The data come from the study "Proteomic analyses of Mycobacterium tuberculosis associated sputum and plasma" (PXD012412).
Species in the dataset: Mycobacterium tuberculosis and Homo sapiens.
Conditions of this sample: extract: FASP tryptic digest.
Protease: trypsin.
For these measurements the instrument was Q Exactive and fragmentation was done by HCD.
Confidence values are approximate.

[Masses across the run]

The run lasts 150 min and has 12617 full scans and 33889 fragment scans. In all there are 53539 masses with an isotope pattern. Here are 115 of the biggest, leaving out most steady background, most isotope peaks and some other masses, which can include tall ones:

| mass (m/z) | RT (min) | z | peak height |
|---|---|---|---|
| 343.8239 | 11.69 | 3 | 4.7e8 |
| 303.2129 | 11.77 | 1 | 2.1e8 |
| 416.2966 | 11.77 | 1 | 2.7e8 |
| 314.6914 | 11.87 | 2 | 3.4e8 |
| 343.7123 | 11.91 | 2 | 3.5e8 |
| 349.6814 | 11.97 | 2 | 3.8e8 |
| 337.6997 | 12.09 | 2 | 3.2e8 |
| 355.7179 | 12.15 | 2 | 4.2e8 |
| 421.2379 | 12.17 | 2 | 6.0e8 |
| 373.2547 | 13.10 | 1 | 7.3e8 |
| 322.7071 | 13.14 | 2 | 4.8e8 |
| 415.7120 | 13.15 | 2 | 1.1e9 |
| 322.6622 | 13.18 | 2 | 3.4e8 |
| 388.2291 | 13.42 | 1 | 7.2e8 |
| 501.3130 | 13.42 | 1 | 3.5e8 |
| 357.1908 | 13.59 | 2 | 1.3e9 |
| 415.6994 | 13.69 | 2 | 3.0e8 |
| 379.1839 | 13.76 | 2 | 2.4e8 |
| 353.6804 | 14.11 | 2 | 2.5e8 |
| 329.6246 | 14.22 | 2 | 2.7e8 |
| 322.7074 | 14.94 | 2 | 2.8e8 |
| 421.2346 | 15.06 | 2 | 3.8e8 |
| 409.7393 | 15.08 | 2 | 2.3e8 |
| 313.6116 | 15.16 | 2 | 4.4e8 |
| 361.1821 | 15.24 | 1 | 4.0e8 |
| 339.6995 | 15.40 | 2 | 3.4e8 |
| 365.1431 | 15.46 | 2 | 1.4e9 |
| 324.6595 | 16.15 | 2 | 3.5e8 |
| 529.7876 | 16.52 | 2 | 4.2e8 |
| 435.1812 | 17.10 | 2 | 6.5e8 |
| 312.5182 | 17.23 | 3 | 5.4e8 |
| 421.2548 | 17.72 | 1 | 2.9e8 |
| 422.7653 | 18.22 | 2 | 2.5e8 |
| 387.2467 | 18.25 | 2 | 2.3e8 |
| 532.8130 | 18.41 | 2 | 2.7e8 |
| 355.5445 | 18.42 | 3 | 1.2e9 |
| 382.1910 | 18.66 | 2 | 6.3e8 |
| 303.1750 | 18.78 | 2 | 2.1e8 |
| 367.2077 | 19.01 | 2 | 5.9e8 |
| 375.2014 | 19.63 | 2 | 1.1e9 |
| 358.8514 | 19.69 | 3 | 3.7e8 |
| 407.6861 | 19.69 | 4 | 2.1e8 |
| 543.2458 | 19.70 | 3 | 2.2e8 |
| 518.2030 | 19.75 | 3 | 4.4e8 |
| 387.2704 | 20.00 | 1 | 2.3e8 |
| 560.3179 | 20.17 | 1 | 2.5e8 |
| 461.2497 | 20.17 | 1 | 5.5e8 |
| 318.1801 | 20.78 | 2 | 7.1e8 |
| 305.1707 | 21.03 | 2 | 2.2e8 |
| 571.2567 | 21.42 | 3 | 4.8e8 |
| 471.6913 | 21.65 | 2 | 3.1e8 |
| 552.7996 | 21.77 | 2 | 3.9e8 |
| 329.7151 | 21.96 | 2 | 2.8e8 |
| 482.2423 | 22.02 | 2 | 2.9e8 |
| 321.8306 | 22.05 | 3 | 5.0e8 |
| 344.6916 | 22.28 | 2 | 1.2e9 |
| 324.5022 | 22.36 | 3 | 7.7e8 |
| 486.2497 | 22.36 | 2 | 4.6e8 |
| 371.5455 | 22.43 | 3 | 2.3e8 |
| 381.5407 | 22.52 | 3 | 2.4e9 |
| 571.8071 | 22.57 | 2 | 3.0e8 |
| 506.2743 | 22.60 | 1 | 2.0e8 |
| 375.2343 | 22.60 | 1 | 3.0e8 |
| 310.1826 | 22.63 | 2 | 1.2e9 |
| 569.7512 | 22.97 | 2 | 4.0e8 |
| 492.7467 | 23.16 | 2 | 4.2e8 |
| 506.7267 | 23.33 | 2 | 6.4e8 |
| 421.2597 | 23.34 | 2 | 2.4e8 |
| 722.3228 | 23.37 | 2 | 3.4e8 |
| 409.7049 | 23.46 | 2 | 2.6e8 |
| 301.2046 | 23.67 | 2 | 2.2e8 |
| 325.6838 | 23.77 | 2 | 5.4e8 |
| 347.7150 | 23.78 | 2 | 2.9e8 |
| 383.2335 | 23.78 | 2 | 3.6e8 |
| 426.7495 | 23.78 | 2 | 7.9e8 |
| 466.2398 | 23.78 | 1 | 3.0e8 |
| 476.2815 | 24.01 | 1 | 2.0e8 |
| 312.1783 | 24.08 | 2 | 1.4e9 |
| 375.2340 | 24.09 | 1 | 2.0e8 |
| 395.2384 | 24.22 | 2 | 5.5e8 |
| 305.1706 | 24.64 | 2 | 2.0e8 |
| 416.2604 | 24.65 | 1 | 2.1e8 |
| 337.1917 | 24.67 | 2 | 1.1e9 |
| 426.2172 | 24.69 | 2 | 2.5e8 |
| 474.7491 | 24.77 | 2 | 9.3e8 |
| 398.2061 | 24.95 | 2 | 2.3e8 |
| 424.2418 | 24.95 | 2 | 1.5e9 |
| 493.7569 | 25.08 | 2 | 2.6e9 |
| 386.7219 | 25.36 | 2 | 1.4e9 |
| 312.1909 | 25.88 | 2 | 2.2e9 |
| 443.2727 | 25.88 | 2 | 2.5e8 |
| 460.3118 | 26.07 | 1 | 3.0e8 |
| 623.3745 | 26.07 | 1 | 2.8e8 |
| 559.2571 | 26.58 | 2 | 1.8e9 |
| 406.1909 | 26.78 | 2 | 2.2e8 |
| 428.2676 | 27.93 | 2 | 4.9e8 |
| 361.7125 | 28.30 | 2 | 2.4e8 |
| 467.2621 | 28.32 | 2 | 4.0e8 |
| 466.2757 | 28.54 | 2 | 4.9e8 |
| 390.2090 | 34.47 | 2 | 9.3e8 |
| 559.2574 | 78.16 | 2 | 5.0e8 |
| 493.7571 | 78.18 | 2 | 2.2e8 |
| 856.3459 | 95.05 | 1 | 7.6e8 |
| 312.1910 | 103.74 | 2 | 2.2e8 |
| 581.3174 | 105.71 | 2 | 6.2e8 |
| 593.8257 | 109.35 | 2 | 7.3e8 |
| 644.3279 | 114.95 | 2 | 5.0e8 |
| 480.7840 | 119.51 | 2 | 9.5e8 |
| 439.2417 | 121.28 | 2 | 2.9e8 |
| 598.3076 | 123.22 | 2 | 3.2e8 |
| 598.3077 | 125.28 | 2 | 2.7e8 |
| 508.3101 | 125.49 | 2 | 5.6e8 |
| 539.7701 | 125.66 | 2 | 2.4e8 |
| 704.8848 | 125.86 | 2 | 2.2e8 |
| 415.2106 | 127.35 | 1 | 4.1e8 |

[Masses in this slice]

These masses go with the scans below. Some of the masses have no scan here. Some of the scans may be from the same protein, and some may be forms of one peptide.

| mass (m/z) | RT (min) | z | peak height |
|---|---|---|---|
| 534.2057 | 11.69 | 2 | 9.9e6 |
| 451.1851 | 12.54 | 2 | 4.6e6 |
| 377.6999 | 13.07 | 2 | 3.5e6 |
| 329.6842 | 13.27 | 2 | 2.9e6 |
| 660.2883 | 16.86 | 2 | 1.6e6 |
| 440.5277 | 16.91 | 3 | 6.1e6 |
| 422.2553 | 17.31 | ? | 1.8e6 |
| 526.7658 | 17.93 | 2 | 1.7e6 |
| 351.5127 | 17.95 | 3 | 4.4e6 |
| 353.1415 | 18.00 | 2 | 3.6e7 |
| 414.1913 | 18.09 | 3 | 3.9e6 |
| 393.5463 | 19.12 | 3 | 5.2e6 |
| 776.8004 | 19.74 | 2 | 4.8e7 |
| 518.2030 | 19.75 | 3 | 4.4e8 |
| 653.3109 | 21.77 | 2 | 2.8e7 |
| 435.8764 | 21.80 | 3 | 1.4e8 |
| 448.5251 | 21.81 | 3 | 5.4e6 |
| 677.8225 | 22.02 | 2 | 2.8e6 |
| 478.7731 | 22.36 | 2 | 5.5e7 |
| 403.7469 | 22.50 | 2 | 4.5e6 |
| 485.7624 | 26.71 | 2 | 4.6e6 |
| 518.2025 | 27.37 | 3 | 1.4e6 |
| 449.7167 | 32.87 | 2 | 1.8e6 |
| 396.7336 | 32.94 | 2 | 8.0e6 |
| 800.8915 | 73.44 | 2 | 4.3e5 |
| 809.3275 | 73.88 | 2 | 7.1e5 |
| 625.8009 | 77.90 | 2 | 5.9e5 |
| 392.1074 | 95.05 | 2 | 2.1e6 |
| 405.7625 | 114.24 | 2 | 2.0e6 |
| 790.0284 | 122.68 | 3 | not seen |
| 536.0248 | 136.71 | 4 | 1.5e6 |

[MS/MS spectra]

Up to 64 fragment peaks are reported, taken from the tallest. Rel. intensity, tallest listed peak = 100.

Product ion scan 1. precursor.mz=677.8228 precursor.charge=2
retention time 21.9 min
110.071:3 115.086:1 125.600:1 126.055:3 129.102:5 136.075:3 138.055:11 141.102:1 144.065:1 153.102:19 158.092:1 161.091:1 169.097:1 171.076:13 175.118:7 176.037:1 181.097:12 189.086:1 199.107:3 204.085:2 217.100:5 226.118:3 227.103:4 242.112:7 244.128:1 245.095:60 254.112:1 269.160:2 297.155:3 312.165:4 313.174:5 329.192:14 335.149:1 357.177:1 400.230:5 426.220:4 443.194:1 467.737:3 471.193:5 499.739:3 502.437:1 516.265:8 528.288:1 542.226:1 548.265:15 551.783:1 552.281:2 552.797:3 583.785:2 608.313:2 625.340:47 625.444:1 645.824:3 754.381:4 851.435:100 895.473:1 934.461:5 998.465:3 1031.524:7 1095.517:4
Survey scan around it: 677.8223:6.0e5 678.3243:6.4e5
Matched peaks: y1 +R (175.118), y3 +PG (329.192), y4 +A (400.230), y5 +Q (528.288), y6 +P (625.340), y6^2 (313.174), y7 +E (754.381), y8 +P (851.435), y8^2 (426.220), y9 +M[Oxidation] (998.465), y9^2 (499.739), y10 +P (1095.517), y10^2 (548.265), y11^2 +A (583.785), b2 +TS (189.086), b4 +AP (357.177), y1-17 (158.092), y3-17 (312.165), y6-17 (608.313), y9-64^2 (467.737), y10-64 (1031.524), y10-64^2 (516.265), y11-64^2 (551.783), b2-18 (171.076), b3-18 (242.112), a2 (161.091), p-64^2 (645.824), internal AP-28 (141.102), internal AP (169.097), internal PE-28 (199.107), internal PM[Oxidation]-28 (217.100), internal PQ (226.118), internal PE (227.103), internal PM[Oxidation] (245.095), internal PQA (297.155), internal PM[Oxidation]PE (471.193)
Putative peptide: TSAPM[Oxidation]PEPQAPGR (high, 99%)
Source protein: Immunoglobulin heavy constant mu (IGHM, P01871) (or a close relative)

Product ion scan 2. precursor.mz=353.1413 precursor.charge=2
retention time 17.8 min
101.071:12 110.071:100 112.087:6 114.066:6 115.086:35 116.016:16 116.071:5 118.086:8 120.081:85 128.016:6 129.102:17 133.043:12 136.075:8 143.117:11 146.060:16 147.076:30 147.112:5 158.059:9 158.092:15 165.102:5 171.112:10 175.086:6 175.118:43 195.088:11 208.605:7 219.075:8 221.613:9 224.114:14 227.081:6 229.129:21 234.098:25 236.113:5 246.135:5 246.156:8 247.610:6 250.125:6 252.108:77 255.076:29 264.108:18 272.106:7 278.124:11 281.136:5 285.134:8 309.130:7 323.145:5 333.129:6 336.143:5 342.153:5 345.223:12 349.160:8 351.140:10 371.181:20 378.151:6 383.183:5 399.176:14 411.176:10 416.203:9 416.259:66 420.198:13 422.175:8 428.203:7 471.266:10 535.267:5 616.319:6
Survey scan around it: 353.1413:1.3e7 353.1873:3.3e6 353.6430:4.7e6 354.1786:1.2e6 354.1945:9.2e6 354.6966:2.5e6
Matched peaks: y2 +GA (147.076), b3 +GGH (252.108), b4 +F (399.176), b3-18 (234.098), a3 (224.114), a4 (371.181), internal GHF (342.153), imm H (110.071), imm F (120.081), imm C(cam) (133.043)
Putative peptide: GGHFC[Carbamidomethyl]GA (medium, 80%)
Source protein: Neutrophil elastase (ELANE, P08246), if the peptide is right

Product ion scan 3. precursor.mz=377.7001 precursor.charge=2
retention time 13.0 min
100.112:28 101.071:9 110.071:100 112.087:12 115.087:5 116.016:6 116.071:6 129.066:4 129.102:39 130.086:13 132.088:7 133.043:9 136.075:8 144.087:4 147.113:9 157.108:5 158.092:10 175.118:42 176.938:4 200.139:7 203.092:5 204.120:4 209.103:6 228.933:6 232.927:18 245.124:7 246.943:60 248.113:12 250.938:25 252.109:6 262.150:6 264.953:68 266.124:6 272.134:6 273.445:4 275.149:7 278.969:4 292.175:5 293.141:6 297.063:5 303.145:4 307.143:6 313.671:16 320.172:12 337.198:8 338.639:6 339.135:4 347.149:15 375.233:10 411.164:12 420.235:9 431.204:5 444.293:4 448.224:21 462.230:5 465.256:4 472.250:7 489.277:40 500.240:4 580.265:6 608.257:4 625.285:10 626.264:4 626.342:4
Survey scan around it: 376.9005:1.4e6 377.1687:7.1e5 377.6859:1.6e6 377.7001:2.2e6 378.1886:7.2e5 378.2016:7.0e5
Matched peaks: y1 +R (175.118), y2 +S (262.150), y3 +L (375.233), y4 +N (489.277), y5 +H (626.342), y5^2 (313.671), b2 +GA (129.066), b3 +H (266.124), y1-18 (157.108), y1-17 (158.092), y2-17 (245.124), y4-17 (472.250), b3-18 (248.113), a2 (101.071), imm H (110.071), imm R-17 (112.087)
Putative peptide: GAHNLSR (high, 98%)
Source protein: Neutrophil elastase (ELANE, P08246)

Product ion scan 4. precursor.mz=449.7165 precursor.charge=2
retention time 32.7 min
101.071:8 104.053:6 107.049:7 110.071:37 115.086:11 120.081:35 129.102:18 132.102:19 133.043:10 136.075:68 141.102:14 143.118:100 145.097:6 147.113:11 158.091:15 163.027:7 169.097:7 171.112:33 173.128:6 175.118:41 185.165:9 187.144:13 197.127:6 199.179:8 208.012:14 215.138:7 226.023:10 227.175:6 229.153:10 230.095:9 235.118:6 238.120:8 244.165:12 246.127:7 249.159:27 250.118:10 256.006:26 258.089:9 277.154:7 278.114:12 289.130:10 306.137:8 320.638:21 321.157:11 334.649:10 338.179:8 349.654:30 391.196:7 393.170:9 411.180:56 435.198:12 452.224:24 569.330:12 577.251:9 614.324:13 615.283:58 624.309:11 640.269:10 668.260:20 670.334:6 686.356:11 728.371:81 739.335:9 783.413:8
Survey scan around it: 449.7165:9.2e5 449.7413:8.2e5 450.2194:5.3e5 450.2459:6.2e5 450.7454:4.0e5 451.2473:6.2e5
Matched peaks: none made
Putative peptide: no confident match

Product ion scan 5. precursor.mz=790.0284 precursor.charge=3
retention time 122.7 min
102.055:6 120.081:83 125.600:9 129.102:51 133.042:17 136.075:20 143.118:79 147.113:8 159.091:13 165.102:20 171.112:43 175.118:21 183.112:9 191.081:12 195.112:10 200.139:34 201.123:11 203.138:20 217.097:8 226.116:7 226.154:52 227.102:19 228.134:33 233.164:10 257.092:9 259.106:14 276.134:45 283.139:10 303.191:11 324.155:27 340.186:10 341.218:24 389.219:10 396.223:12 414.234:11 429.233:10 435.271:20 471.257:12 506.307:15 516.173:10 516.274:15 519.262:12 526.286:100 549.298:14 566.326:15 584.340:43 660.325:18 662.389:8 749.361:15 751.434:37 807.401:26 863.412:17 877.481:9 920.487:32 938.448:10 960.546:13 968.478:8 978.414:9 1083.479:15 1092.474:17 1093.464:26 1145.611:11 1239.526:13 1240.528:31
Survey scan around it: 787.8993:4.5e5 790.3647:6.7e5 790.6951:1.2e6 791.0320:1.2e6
Matched peaks: y2 +IA (203.138), y4 +PE (429.233), y5 +P (526.286), y7 +PK (751.434), y9 +GC[Carbamidomethyl] (968.478), b2 +AV (171.112), b3 +G (228.134), b5 +DK (471.257), b6 +L (584.340), b20^2 (1083.479), b6-18 (566.326), a2 (143.118), a3 (200.139), internal PPE (324.155), internal LPE (340.186), internal GDKL (414.234), internal PEC[Carbamidomethyl]E (516.173), internal PKPPE (549.298), internal PKPPEI (662.389), imm E (102.055), imm C(cam) (133.042)
Putative peptide: AVGDKLPEC[Carbamidomethyl]EADDGC[Carbamidomethyl]PKPPEIA (fairly high, 90%)
Source protein: Haptoglobin (HP, P00738)

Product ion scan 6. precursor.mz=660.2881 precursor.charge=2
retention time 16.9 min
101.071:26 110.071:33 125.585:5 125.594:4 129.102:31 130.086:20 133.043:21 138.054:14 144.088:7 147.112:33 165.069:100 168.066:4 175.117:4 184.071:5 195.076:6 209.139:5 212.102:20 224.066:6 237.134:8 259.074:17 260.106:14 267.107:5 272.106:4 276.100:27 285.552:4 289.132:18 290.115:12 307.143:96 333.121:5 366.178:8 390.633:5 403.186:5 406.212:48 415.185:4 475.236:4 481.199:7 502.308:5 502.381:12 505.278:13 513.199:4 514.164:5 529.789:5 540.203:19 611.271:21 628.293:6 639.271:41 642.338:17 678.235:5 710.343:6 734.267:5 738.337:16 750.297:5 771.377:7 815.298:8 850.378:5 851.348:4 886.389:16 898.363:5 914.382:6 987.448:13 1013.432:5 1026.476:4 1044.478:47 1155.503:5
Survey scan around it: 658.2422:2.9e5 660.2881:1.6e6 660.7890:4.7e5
Matched peaks: y1 +K (147.112), y2 +C[Carbamidomethyl] (307.143), y3 +V (406.212), y4 +V (505.278), y5 +H (642.338), y6 +E (771.377), y8 +TD (987.448), y9 +G (1044.478), b2 +M[Oxidation]Q (276.100), b3 +G (333.121), b6 +TDE (678.235), b7 +H (815.298), b9 +VV (1013.432), y1-18 (129.102), y1-17 (130.086), y2-18 (289.132), y2-17 (290.115), y9-18 (1026.476), y10-17 (1155.503), b2-64 (212.102), b2-17 (259.074), p-64^2 (628.293), internal HV-28 (209.139), internal HV (237.134), internal VC[Carbamidomethyl] (260.106), internal EH (267.107), internal EHV (366.178), internal DEHV (481.199), imm Q (101.071), imm H (110.071), imm C(cam) (133.043)
Putative peptide: M[Oxidation]QGTDEHVVC[Carbamidomethyl]K (high, 99%)
Source protein: Immunoglobulin heavy constant mu (IGHM, P01871)

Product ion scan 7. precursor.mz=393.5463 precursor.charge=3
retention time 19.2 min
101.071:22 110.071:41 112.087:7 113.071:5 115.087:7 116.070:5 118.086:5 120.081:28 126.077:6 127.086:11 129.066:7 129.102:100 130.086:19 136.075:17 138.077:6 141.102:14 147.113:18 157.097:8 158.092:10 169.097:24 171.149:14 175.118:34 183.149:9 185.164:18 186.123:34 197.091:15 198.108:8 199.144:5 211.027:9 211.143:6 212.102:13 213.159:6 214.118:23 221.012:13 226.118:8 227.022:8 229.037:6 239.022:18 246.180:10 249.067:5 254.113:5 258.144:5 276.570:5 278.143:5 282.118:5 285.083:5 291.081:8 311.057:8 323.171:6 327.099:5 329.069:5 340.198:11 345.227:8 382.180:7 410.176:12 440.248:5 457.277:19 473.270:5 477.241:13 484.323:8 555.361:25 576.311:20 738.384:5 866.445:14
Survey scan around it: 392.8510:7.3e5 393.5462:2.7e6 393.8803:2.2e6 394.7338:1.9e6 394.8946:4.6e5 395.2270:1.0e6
Matched peaks: y1 +V (118.086), y2 +K (246.180), y4 +PN (457.277), y7 +GSH (738.384), y9 +GA (866.445), b2 +VN (214.118), y4-17 (440.248), b2-17 (197.091), a2 (186.123), internal GSH (282.118), internal PNK (340.198), imm H (110.071)
Putative peptide: VNVGAGSHPNKV (fairly high, 95%)
Source protein: Filamin-A (FLNA, P21333)

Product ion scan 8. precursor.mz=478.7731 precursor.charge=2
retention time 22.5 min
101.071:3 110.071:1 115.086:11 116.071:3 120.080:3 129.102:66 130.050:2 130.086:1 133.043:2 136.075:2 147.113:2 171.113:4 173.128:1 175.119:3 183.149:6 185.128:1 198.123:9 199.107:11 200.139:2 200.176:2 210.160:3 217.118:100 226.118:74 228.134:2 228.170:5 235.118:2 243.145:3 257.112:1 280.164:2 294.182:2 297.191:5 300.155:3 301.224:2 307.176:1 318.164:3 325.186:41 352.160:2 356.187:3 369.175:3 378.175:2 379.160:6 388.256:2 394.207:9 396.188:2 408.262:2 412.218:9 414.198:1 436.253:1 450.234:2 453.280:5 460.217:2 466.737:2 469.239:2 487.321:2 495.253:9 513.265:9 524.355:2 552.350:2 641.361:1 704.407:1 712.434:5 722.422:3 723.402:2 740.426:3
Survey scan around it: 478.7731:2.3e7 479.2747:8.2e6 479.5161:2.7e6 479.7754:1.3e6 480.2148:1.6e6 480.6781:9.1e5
Matched peaks: y2 +PT (217.118), y3 +T (318.164), b2 +KV (228.170), b4 +PQ (453.280), b5 +V (552.350), b7 +ST (740.426), y2-18 (199.107), y3-18 (300.155), b2-18 (210.160), b4-17 (436.253), b7-18 (722.422), b7-17 (723.402), a2 (200.176), a5 (524.355), a7 (712.434), internal VPQ (325.186), internal PQVS (412.218), internal PQVST (513.265), imm Q (101.071)
Putative peptide: KVPQVSTPT (high, 99%)
Source protein: Albumin (ALB, P02768)

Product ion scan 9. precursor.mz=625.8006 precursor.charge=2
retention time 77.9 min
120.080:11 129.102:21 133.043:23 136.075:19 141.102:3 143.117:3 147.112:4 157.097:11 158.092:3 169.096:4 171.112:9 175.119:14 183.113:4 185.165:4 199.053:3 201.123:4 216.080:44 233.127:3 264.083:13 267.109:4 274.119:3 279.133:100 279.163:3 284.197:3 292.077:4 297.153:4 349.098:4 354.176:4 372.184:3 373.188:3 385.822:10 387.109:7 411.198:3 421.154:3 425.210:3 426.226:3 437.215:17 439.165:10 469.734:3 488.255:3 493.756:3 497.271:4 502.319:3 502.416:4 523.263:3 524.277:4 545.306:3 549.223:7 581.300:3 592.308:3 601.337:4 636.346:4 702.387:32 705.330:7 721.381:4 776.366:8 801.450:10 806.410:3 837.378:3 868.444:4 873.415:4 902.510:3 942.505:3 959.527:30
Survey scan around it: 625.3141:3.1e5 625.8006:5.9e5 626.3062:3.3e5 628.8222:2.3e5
Matched peaks: y1 +R (175.119), y4 +NQA (488.255), y5 +L (601.337), y6 +T (702.387), y7 +V (801.450), y8 +T (902.510), y9 +G (959.527), b2 +C[Carbamidomethyl]M (292.077), b3 +G (349.098), b5 +TV (549.223), y1-17 (158.092), y9-17 (942.505), a1 (133.043), a2 (264.083)
Putative peptide: C[Carbamidomethyl]MGTVTLNQAR (high, 99%)
Source protein: Cathelicidin antimicrobial peptide (CAMP, P49913)

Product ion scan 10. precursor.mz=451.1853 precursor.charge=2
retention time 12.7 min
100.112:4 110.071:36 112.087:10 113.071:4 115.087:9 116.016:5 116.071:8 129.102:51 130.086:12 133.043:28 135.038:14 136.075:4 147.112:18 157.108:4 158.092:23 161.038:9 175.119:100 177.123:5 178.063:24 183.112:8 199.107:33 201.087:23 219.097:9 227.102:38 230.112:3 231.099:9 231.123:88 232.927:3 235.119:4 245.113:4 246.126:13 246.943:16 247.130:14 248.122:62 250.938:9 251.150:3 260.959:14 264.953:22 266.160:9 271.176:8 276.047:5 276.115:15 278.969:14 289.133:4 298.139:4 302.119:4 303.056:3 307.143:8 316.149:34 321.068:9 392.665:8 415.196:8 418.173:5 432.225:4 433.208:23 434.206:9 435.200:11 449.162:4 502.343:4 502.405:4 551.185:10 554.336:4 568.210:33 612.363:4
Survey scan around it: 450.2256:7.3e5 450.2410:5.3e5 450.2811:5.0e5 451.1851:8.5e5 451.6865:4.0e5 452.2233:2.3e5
Matched peaks: y2 +EA (219.097), y3 +P (316.149), b2 +C[Carbamidomethyl]C[Carbamidomethyl] (321.068), b3 +K (449.162), y2-18 (201.087), y3-18 (298.139), y4-18 (435.200), b2-18 (303.056), b4-18 (568.210), a1 (133.043), imm H (110.071)
Putative peptide: C[Carbamidomethyl]C[Carbamidomethyl]KHPEA (medium, 80%)
Source protein: Albumin (ALB, P02768), if the peptide is right

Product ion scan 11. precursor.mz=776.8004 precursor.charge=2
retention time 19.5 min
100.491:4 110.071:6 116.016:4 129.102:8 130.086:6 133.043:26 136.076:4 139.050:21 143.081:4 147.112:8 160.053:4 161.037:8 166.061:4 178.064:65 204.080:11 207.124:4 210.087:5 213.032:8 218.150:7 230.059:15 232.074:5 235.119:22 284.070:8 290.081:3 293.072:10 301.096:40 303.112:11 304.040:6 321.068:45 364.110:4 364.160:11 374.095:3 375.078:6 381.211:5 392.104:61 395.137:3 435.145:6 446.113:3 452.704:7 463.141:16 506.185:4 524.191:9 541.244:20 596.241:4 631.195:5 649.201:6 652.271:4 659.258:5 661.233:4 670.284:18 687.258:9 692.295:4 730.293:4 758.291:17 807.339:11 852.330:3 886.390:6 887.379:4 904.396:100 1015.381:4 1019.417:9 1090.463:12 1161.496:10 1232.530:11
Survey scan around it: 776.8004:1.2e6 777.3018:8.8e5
Matched peaks: y1 +K (147.112), y2 +A (218.150), y3 +Y (381.211), y4 +C[Carbamidomethyl] (541.244), y5 +E (670.284), y6 +H (807.339), y7 +P (904.396), y7^2 (452.704), y8 +D (1019.417), y9 +A (1090.463), y10 +A (1161.496), y11 +A (1232.530), b2 +C[Carbamidomethyl]C[Carbamidomethyl] (321.068), b3 +A (392.104), b4 +A (463.141), b6 +AD (649.201), y1-18 (129.102), y1-17 (130.086), y5-18 (652.271), y7-18 (886.390), y7-17 (887.379), b3-18 (374.095), b6-18 (631.195), a1 (133.043), a2 (293.072), a3 (364.110), a4 (435.145), internal AA (143.081), internal C[Carbamidomethyl]A-28 (204.080), internal PH-28 (207.124), internal C[Carbamidomethyl]A (232.074), internal PH (235.119), internal EC[Carbamidomethyl] (290.081), internal C[Carbamidomethyl]AA (303.112), internal PHE (364.160), internal C[Carbamidomethyl]YA (395.137), internal PHEC[Carbamidomethyl] (524.191), internal PHEC[Carbamidomethyl]Y (687.258), internal PHEC[Carbamidomethyl]YA (758.291), imm H (110.071), imm Y (136.076)
Putative peptide: C[Carbamidomethyl]C[Carbamidomethyl]AAADPHEC[Carbamidomethyl]YAK (high, 99%)
Source protein: Albumin (ALB, P02768)

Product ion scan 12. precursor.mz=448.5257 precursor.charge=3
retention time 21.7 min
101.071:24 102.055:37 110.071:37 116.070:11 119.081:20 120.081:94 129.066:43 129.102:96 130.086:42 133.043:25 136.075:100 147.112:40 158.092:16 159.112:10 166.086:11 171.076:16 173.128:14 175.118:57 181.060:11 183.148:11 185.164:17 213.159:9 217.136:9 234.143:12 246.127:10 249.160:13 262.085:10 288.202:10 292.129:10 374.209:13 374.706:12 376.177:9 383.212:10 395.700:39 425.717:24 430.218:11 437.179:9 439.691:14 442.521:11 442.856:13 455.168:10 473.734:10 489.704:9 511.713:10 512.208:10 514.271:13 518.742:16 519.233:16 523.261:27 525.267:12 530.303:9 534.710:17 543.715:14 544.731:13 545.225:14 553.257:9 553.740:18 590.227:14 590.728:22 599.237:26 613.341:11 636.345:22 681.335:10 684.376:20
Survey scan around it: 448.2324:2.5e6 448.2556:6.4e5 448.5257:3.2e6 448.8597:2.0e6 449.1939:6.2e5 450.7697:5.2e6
Matched peaks: none made
Putative peptide: unidentified

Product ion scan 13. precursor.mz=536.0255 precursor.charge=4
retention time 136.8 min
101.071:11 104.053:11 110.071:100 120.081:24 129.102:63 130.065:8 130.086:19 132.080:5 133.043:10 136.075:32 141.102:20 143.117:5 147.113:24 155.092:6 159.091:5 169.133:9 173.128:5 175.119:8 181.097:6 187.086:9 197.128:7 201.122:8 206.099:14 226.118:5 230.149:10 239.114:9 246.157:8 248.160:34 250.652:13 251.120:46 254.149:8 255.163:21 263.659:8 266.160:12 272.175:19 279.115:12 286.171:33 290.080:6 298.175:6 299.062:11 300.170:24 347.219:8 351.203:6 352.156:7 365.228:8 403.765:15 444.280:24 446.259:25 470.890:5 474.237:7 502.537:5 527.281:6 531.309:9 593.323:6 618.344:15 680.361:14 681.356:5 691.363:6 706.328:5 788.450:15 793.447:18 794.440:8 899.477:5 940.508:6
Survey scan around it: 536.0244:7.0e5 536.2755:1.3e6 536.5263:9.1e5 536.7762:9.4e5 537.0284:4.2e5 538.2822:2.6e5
Matched peaks: y1 +K (147.113), y2 +T (248.160), y4 +PV (444.280), y5 +S (531.309), y6 +S (618.344), y8 +GL (788.450), y10^2 +HQ (527.281), b2 +HK (266.160), b3 +V (365.228), b5^2 +YA (300.170), b12^3 (470.890), y1-18 (129.102), y1-17 (130.086), y2-18 (230.149), y9-17 (899.477), b3-18 (347.219), internal PVT (298.175), imm Q (101.071), imm H (110.071), imm C(cam) (133.043), imm Y (136.075)
Putative peptide: HKVYAC[Carbamidomethyl]EVTHQGLSSPVTK (high, 99%)
Source protein: Immunoglobulin kappa light chain (P0DOX7) (or a close relative)

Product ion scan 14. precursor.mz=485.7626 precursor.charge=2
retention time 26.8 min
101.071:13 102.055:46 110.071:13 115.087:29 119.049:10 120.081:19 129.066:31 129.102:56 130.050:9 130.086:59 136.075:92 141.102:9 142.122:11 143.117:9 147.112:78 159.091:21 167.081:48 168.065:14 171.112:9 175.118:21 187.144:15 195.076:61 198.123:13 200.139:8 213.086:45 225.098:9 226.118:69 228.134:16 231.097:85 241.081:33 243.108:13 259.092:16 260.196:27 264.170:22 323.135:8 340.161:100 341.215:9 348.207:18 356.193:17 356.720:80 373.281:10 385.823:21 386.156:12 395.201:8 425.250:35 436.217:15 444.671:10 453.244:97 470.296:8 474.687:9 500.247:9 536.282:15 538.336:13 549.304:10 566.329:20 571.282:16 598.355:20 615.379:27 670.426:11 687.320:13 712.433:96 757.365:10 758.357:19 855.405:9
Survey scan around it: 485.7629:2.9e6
Matched peaks: y1 +K (147.112), y2 +I (260.196), y3 +L (373.281), y5 +QN (615.379), y6 +P (712.433), y6^2 (356.720), b2 +EE (259.092), y1-18 (129.102), y1-17 (130.086), y4-17 (470.296), y5-17 (598.355), y6-17^2 (348.207), b2-18 (241.081), a1 (102.055), a2 (231.097), internal PQN (340.161), internal NLI (341.215), internal QNL (356.193), internal PQNL (453.244), internal PQNLI (566.329), imm Q (101.071)
Putative peptide: EEPQNLIK (high, 99%)
Source protein: Albumin (ALB, P02768)

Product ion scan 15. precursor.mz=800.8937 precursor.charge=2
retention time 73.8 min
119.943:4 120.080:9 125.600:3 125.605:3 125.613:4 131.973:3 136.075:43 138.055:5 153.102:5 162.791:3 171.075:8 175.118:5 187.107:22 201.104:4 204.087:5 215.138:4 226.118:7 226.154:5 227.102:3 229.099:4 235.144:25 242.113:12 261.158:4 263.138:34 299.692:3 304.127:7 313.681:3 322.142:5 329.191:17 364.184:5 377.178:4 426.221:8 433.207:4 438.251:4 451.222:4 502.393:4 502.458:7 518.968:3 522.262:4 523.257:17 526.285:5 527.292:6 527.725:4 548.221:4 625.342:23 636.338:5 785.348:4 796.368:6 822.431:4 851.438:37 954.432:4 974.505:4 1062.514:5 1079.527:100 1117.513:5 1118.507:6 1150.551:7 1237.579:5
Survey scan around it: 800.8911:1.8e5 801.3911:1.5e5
Against scan 1, this peptide measures about 246.14 Da heavier. Recurring here: scan 1's y1, y3, y6, y8 and y8^2.
Matched peaks: y1 +R (175.118), y3 +PG (329.191), y6 +PQA (625.342), y8 +PE (851.438), y8^2 (426.221), y10 +PM (1079.527), y11 +A (1150.551), y12 +S (1237.579), b2 +YV (263.138), b3 +T (364.184), b4 +S (451.222), b5 +A (522.262), y10-17 (1062.514), b4-18 (433.207), a2 (235.144), internal PM-28 (201.104), internal PQ (226.118), internal PE (227.102), internal PM (229.099), imm Y (136.075)
Putative peptide: YVTSAPMPEPQAPGR (high, 99%)
Source protein: Immunoglobulin heavy constant mu (IGHM, P01871) (or a close relative)

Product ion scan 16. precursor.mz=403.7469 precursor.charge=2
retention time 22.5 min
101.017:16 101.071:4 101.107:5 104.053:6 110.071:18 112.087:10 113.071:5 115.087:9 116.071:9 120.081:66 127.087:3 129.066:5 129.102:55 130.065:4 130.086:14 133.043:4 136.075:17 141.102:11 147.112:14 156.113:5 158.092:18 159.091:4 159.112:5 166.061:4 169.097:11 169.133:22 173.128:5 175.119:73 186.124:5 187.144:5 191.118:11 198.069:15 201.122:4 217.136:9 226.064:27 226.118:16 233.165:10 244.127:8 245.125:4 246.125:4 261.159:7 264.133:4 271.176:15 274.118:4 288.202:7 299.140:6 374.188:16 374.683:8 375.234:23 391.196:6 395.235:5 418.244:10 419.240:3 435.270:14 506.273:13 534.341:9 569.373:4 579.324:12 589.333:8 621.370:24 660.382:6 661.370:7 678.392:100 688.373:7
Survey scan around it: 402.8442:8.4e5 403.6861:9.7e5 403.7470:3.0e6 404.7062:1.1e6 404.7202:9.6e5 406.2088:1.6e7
Matched peaks: y1 +R (175.119), y2 +L (288.202), y3 +F (435.270), y4 +V (534.341), y5 +S (621.370), y6 +G (678.392), b2 +KG (186.124), y1-17 (158.092), y2-17 (271.176), y3-17 (418.244), y6-18 (660.382), y6-17 (661.370), b2-17 (169.097), a1 (101.107), p-17^2 (395.235), internal GSV-18 (226.118), internal FL-28 (233.165), internal GSV (244.127), internal FL (261.159), internal GSVF (391.196), imm R-17 (112.087), imm F (120.081)
Putative peptide: KGSVFLR (high, 99%)
Source protein: Complement C4-B (C4B, P0C0L5) (or a close relative)

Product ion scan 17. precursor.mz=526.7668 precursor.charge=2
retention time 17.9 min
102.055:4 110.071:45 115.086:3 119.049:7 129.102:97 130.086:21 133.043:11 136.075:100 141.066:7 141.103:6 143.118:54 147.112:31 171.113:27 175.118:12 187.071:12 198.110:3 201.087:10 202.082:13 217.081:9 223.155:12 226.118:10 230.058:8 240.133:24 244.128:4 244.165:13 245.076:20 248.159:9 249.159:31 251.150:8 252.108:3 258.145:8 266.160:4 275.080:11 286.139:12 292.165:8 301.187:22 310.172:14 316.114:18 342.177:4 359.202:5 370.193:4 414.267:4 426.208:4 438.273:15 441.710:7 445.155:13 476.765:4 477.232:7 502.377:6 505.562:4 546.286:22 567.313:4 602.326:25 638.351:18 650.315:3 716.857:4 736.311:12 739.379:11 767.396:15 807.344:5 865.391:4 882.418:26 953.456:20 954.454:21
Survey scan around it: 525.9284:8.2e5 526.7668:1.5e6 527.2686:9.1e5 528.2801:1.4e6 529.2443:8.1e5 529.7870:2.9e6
Matched peaks: y1 +K (147.112), y2 +Y (310.172), y3 +K (438.273), y4 +E (567.313), y5 +A (638.351), y6 +E (767.396), y7 +D (882.418), y7^2 (441.710), y8 +A (953.456), y8^2 (477.232), b2 +VA (171.113), b3 +D (286.139), y1-18 (129.102), y1-17 (130.086), y2-18 (292.165), y7-17 (865.391), a2 (143.118), a3 (258.145), internal ADE (316.114), internal DEAE (445.155), imm E (102.055), imm Y (136.075), y8 iso1 (954.454)
Putative peptide: VADEAEKYK (high, 99%)
Source protein: Ficolin-1 (FCN1, O00602)

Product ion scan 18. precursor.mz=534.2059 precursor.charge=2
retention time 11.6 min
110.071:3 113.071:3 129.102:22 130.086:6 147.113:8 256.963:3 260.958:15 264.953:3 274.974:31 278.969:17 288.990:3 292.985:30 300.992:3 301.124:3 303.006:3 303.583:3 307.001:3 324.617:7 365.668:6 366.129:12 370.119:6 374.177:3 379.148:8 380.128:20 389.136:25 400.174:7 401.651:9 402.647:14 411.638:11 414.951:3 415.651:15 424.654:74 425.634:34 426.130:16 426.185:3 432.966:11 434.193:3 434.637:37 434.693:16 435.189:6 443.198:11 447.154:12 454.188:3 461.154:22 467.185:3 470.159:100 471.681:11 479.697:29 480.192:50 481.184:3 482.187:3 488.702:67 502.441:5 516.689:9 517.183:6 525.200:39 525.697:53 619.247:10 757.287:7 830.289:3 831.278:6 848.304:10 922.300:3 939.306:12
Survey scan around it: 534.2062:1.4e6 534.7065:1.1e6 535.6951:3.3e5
Matched peaks: y1 +K (147.113), y4 +PE[Cation:Ca]A (482.187), y5 +H (619.247), y6^2 +K (374.177), y7^2 +C[Carbamidomethyl] (454.188), b6^2 (425.634), b7^2 +A (461.154), y1-18 (129.102), y1-17 (130.086), y5-18^2 (301.124), y6-17^2 (365.668), p-18^2 (525.200), p-17^2 (525.697), imm H (110.071)
Putative peptide: C[Carbamidomethyl]C[Carbamidomethyl]KHPEAK plus a calcium ion in place of two protons (+37.947 Da), site not determined (medium, 75%)
Source protein: Albumin (ALB, P02768), if the peptide is right

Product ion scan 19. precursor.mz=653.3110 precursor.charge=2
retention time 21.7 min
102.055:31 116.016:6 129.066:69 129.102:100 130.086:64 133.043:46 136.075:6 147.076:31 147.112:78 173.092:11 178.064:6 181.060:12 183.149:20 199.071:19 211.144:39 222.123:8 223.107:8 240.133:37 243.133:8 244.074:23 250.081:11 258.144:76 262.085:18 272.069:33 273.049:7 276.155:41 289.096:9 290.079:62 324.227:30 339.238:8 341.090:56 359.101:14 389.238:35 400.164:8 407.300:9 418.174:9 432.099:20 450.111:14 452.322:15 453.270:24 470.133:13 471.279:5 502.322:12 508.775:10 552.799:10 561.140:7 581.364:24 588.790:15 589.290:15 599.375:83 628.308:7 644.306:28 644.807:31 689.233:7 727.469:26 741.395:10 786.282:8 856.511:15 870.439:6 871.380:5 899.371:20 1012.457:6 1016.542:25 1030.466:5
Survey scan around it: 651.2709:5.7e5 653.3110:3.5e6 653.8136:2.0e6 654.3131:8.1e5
Matched peaks: y1 +K (147.112), y2 +E (276.155), y3 +L (389.238), y4 +L (502.322), y5 +P (599.375), y6 +K (727.469), y7 +E (856.511), y8 +C[Carbamidomethyl] (1016.542), y8^2 (508.775), y9^2 +C[Carbamidomethyl] (588.790), b2 +EC[Carbamidomethyl] (290.079), b3 +C[Carbamidomethyl] (450.111), b8 (1030.466), y1-18 (129.102), y1-17 (130.086), y2-18 (258.144), y5-18 (581.364), b2-18 (272.069), b3-18 (432.099), b4-18 (561.140), b5-18 (689.233), b6-18 (786.282), b7-18 (899.371), b8-18 (1012.457), a1 (102.055), a2 (262.085), p-18^2 (644.306), internal PL-28 (183.149), internal PL (211.144), internal LE (243.133), internal PLL (324.227), internal KPL (339.238), internal C[Carbamidomethyl]EK-18 (400.164), internal C[Carbamidomethyl]EK (418.174), internal KPLL (452.322), internal PLLE (453.270), imm C(cam) (133.043), y9^2 iso1 (589.290), p-18^2 iso1 (644.807)
Putative peptide: EC[Carbamidomethyl]C[Carbamidomethyl]EKPLLEK (high, 99%)
Source protein: Albumin (ALB, P02768)

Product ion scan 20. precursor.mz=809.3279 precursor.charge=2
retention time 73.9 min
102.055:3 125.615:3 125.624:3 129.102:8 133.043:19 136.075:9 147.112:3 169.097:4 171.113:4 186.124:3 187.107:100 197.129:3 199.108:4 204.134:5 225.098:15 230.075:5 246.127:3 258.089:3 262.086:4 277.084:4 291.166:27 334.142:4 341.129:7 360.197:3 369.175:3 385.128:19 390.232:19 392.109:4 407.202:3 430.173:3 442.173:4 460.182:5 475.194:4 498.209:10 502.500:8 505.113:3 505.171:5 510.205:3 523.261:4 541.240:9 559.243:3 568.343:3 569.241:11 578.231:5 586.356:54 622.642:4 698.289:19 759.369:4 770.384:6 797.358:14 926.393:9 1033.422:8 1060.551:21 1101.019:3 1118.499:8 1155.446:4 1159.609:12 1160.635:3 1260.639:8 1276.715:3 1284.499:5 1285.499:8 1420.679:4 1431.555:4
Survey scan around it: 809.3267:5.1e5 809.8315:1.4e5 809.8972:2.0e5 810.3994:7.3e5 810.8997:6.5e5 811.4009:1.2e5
Matched peaks: y2 +PA (187.107), y3 +M[Oxidation] (334.142), b2 +SH (225.098), b3 +C[Carbamidomethyl] (385.128), b4 +I (498.209), b5 +A (569.241), b6 +E (698.289), b7 +V (797.358), b8 +E (926.393), b10^2 +ND (578.231), b11 +E (1284.499), b12 +M[Oxidation] (1431.555), y2-18 (169.097), internal DEM[Oxidation] (392.109), imm E (102.055), imm C(cam) (133.043)
Putative peptide: SHC[Carbamidomethyl]IAEVENDEM[Oxidation]PA (high, 99%)
Source protein: Albumin (ALB, P02768)

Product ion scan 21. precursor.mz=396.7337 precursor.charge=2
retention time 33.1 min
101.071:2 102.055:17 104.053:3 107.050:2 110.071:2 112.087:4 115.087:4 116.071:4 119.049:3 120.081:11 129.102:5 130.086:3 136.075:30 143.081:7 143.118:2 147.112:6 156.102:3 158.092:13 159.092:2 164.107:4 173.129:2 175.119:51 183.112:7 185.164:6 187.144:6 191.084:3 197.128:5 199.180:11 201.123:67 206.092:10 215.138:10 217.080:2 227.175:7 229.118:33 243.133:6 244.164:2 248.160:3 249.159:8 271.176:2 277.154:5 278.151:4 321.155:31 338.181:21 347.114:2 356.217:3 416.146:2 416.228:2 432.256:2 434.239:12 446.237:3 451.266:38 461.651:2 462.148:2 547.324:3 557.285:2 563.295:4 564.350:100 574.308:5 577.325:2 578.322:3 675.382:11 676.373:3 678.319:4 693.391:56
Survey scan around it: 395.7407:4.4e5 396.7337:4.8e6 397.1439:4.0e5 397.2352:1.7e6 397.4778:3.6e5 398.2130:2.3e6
Matched peaks: y1 +P (116.071), y2 +V (215.138), y5 +VHL (564.350), b2 +ID (229.118), b5 +VHL (578.322), y2-18 (197.128), a2 (201.123), imm H (110.071)
Putative peptide: IDVHLVP (low, 60%)
Source protein: Complement factor H (CFH, P08603), if the peptide is right

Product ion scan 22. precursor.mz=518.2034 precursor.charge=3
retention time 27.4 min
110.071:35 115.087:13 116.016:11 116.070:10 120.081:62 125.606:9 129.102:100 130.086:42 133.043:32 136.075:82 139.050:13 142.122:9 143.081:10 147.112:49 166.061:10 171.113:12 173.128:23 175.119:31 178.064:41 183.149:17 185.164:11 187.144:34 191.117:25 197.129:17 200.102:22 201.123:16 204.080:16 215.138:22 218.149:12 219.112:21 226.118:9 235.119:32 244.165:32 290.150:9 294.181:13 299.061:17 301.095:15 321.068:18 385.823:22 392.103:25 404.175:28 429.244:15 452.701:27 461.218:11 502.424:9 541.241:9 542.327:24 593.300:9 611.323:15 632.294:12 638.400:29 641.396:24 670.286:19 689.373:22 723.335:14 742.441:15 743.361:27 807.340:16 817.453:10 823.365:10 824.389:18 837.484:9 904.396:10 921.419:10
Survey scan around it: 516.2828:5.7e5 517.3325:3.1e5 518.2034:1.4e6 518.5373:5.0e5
Same neutral mass as scan 11, at another charge, but 8 min later. Shared peaks include scan 11's b3, y1, y2, y4, y5, y6, y7 and y7^2.
Matched peaks: y1 +K (147.112), y2 +A (218.149), y4 +C[Carbamidomethyl]Y (541.241), y5 +E (670.286), y6 +H (807.340), y6^2 (404.175), y7 +P (904.396), y7^2 (452.701), b2 +C[Carbamidomethyl]C[Carbamidomethyl] (321.068), b3 +A (392.103), y1-18 (129.102), y1-17 (130.086), y2-17 (201.123), a1 (133.043), imm H (110.071), imm Y (136.075)
Putative peptide: C[Carbamidomethyl]C[Carbamidomethyl]AAADPHEC[Carbamidomethyl]YAK (high, 99%)
Source protein: Albumin (ALB, P02768)

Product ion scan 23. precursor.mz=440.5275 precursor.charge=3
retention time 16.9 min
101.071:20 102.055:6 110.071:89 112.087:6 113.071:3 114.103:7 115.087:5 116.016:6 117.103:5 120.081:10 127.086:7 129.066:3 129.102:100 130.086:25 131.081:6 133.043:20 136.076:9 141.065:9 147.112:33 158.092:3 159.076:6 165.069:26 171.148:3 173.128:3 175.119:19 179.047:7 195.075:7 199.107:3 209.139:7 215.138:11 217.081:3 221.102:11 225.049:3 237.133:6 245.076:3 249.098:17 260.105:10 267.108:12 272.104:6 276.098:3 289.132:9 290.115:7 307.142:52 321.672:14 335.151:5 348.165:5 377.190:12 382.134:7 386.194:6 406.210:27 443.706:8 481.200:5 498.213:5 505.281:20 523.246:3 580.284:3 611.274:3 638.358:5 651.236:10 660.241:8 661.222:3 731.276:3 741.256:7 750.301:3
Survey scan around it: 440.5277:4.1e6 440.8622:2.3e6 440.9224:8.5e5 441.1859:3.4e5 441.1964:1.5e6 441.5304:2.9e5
The same neutral mass as scan 6, at another charge and at about the same time. Shared peaks include scan 6's b2, y1, y2, y3 and y4.
Matched peaks: y1 +K (147.112), y2 +C[Carbamidomethyl] (307.142), y3 +V (406.210), y4 +V (505.281), y5^2 +H (321.672), y6^2 +E (386.194), y7^2 +D (443.706), b2 +M[Oxidation]Q (276.098), y1-18 (129.102), y1-17 (130.086), y2-18 (289.132), y2-17 (290.115), y6-18^2 (377.190), b9-18^2 (498.213), internal GT-28 (131.081), internal GT-18 (141.065), internal GT (159.076), internal HV-28 (209.139), internal TD (217.081), internal HV (237.133), internal DE (245.076), internal EH-18 (249.098), internal VC[Carbamidomethyl] (260.105), internal EH (267.108), internal DEH (382.134), internal DEHV (481.200), imm Q (101.071), imm E (102.055), imm H (110.071), imm C(cam) (133.043)
Putative peptide: M[Oxidation]QGTDEHVVC[Carbamidomethyl]K (high, 99%)
Source protein: Immunoglobulin heavy constant mu (IGHM, P01871)

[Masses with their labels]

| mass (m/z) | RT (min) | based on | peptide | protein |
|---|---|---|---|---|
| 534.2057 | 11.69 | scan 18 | C[Carbamidomethyl]C[Carbamidomethyl]KHPEAK and a calcium ion in place of two protons (+37.947 Da), position not fixed by the fragments (uncertain) | ALB, if the peptide is right |
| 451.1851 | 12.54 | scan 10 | C[Carbamidomethyl]C[Carbamidomethyl]KHPEA (uncertain) | ALB, if the peptide is right |
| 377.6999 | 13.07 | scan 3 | GAHNLSR | ELANE |
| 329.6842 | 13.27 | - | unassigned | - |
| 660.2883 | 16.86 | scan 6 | M[Oxidation]QGTDEHVVC[Carbamidomethyl]K | IGHM |
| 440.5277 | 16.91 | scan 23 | M[Oxidation]QGTDEHVVC[Carbamidomethyl]K | IGHM |
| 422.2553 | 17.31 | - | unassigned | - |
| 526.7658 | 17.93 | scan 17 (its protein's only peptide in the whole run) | VADEAEKYK | FCN1 (rests on one peptide) |
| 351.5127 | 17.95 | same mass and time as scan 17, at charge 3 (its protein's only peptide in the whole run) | VADEAEKYK | FCN1 (rests on one peptide) |
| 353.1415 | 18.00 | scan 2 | GGHFC[Carbamidomethyl]GA (uncertain) | ELANE, if the peptide is right |
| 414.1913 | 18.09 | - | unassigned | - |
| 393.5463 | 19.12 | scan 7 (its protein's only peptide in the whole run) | VNVGAGSHPNKV | FLNA (rests on one peptide) |
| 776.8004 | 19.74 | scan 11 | C[Carbamidomethyl]C[Carbamidomethyl]AAADPHEC[Carbamidomethyl]YAK | ALB |
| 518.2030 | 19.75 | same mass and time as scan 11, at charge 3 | C[Carbamidomethyl]C[Carbamidomethyl]AAADPHEC[Carbamidomethyl]YAK | ALB |
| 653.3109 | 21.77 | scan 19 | EC[Carbamidomethyl]C[Carbamidomethyl]EKPLLEK | ALB |
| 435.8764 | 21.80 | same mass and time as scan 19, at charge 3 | EC[Carbamidomethyl]C[Carbamidomethyl]EKPLLEK | ALB |
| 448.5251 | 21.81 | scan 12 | unassigned | - |
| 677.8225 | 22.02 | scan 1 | TSAPM[Oxidation]PEPQAPGR | IGHM (or a close relative) |
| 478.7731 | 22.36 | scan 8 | KVPQVSTPT | ALB |
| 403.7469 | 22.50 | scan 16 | KGSVFLR | C4B (or a close relative) |
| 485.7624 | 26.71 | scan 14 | EEPQNLIK | ALB |
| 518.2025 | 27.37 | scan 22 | C[Carbamidomethyl]C[Carbamidomethyl]AAADPHEC[Carbamidomethyl]YAK | ALB |
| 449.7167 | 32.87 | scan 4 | unassigned | - |
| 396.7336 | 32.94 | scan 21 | IDVHLVP (uncertain) | CFH, if the peptide is right |
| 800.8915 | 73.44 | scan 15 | YVTSAPMPEPQAPGR | IGHM (or a close relative) |
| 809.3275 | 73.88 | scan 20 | SHC[Carbamidomethyl]IAEVENDEM[Oxidation]PA | ALB |
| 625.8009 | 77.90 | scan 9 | C[Carbamidomethyl]MGTVTLNQAR | CAMP |
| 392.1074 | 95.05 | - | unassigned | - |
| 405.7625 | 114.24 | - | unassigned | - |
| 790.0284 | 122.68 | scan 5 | AVGDKLPEC[Carbamidomethyl]EADDGC[Carbamidomethyl]PKPPEIA | HP |
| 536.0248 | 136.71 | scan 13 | HKVYAC[Carbamidomethyl]EVTHQGLSSPVTK | Immunoglobulin kappa light chain (P0DOX7) (or a close relative) |

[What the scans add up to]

- Scans 1, 6, 15 and 23: 3 peptides of Immunoglobulin heavy constant mu (IGHM, P01871). These scans cover residues 79-89 and 377-391 of its 474 residues. 2 of the peptides could also come from a close relative.
- Scans 8, 11, 14, 19, 20 and 22: 5 peptides of Albumin (ALB, P02768). These scans cover residues 301-324, 384-396, 406-413 and 438-446 of its 609 residues. Scans 10 and 18 may belong here too.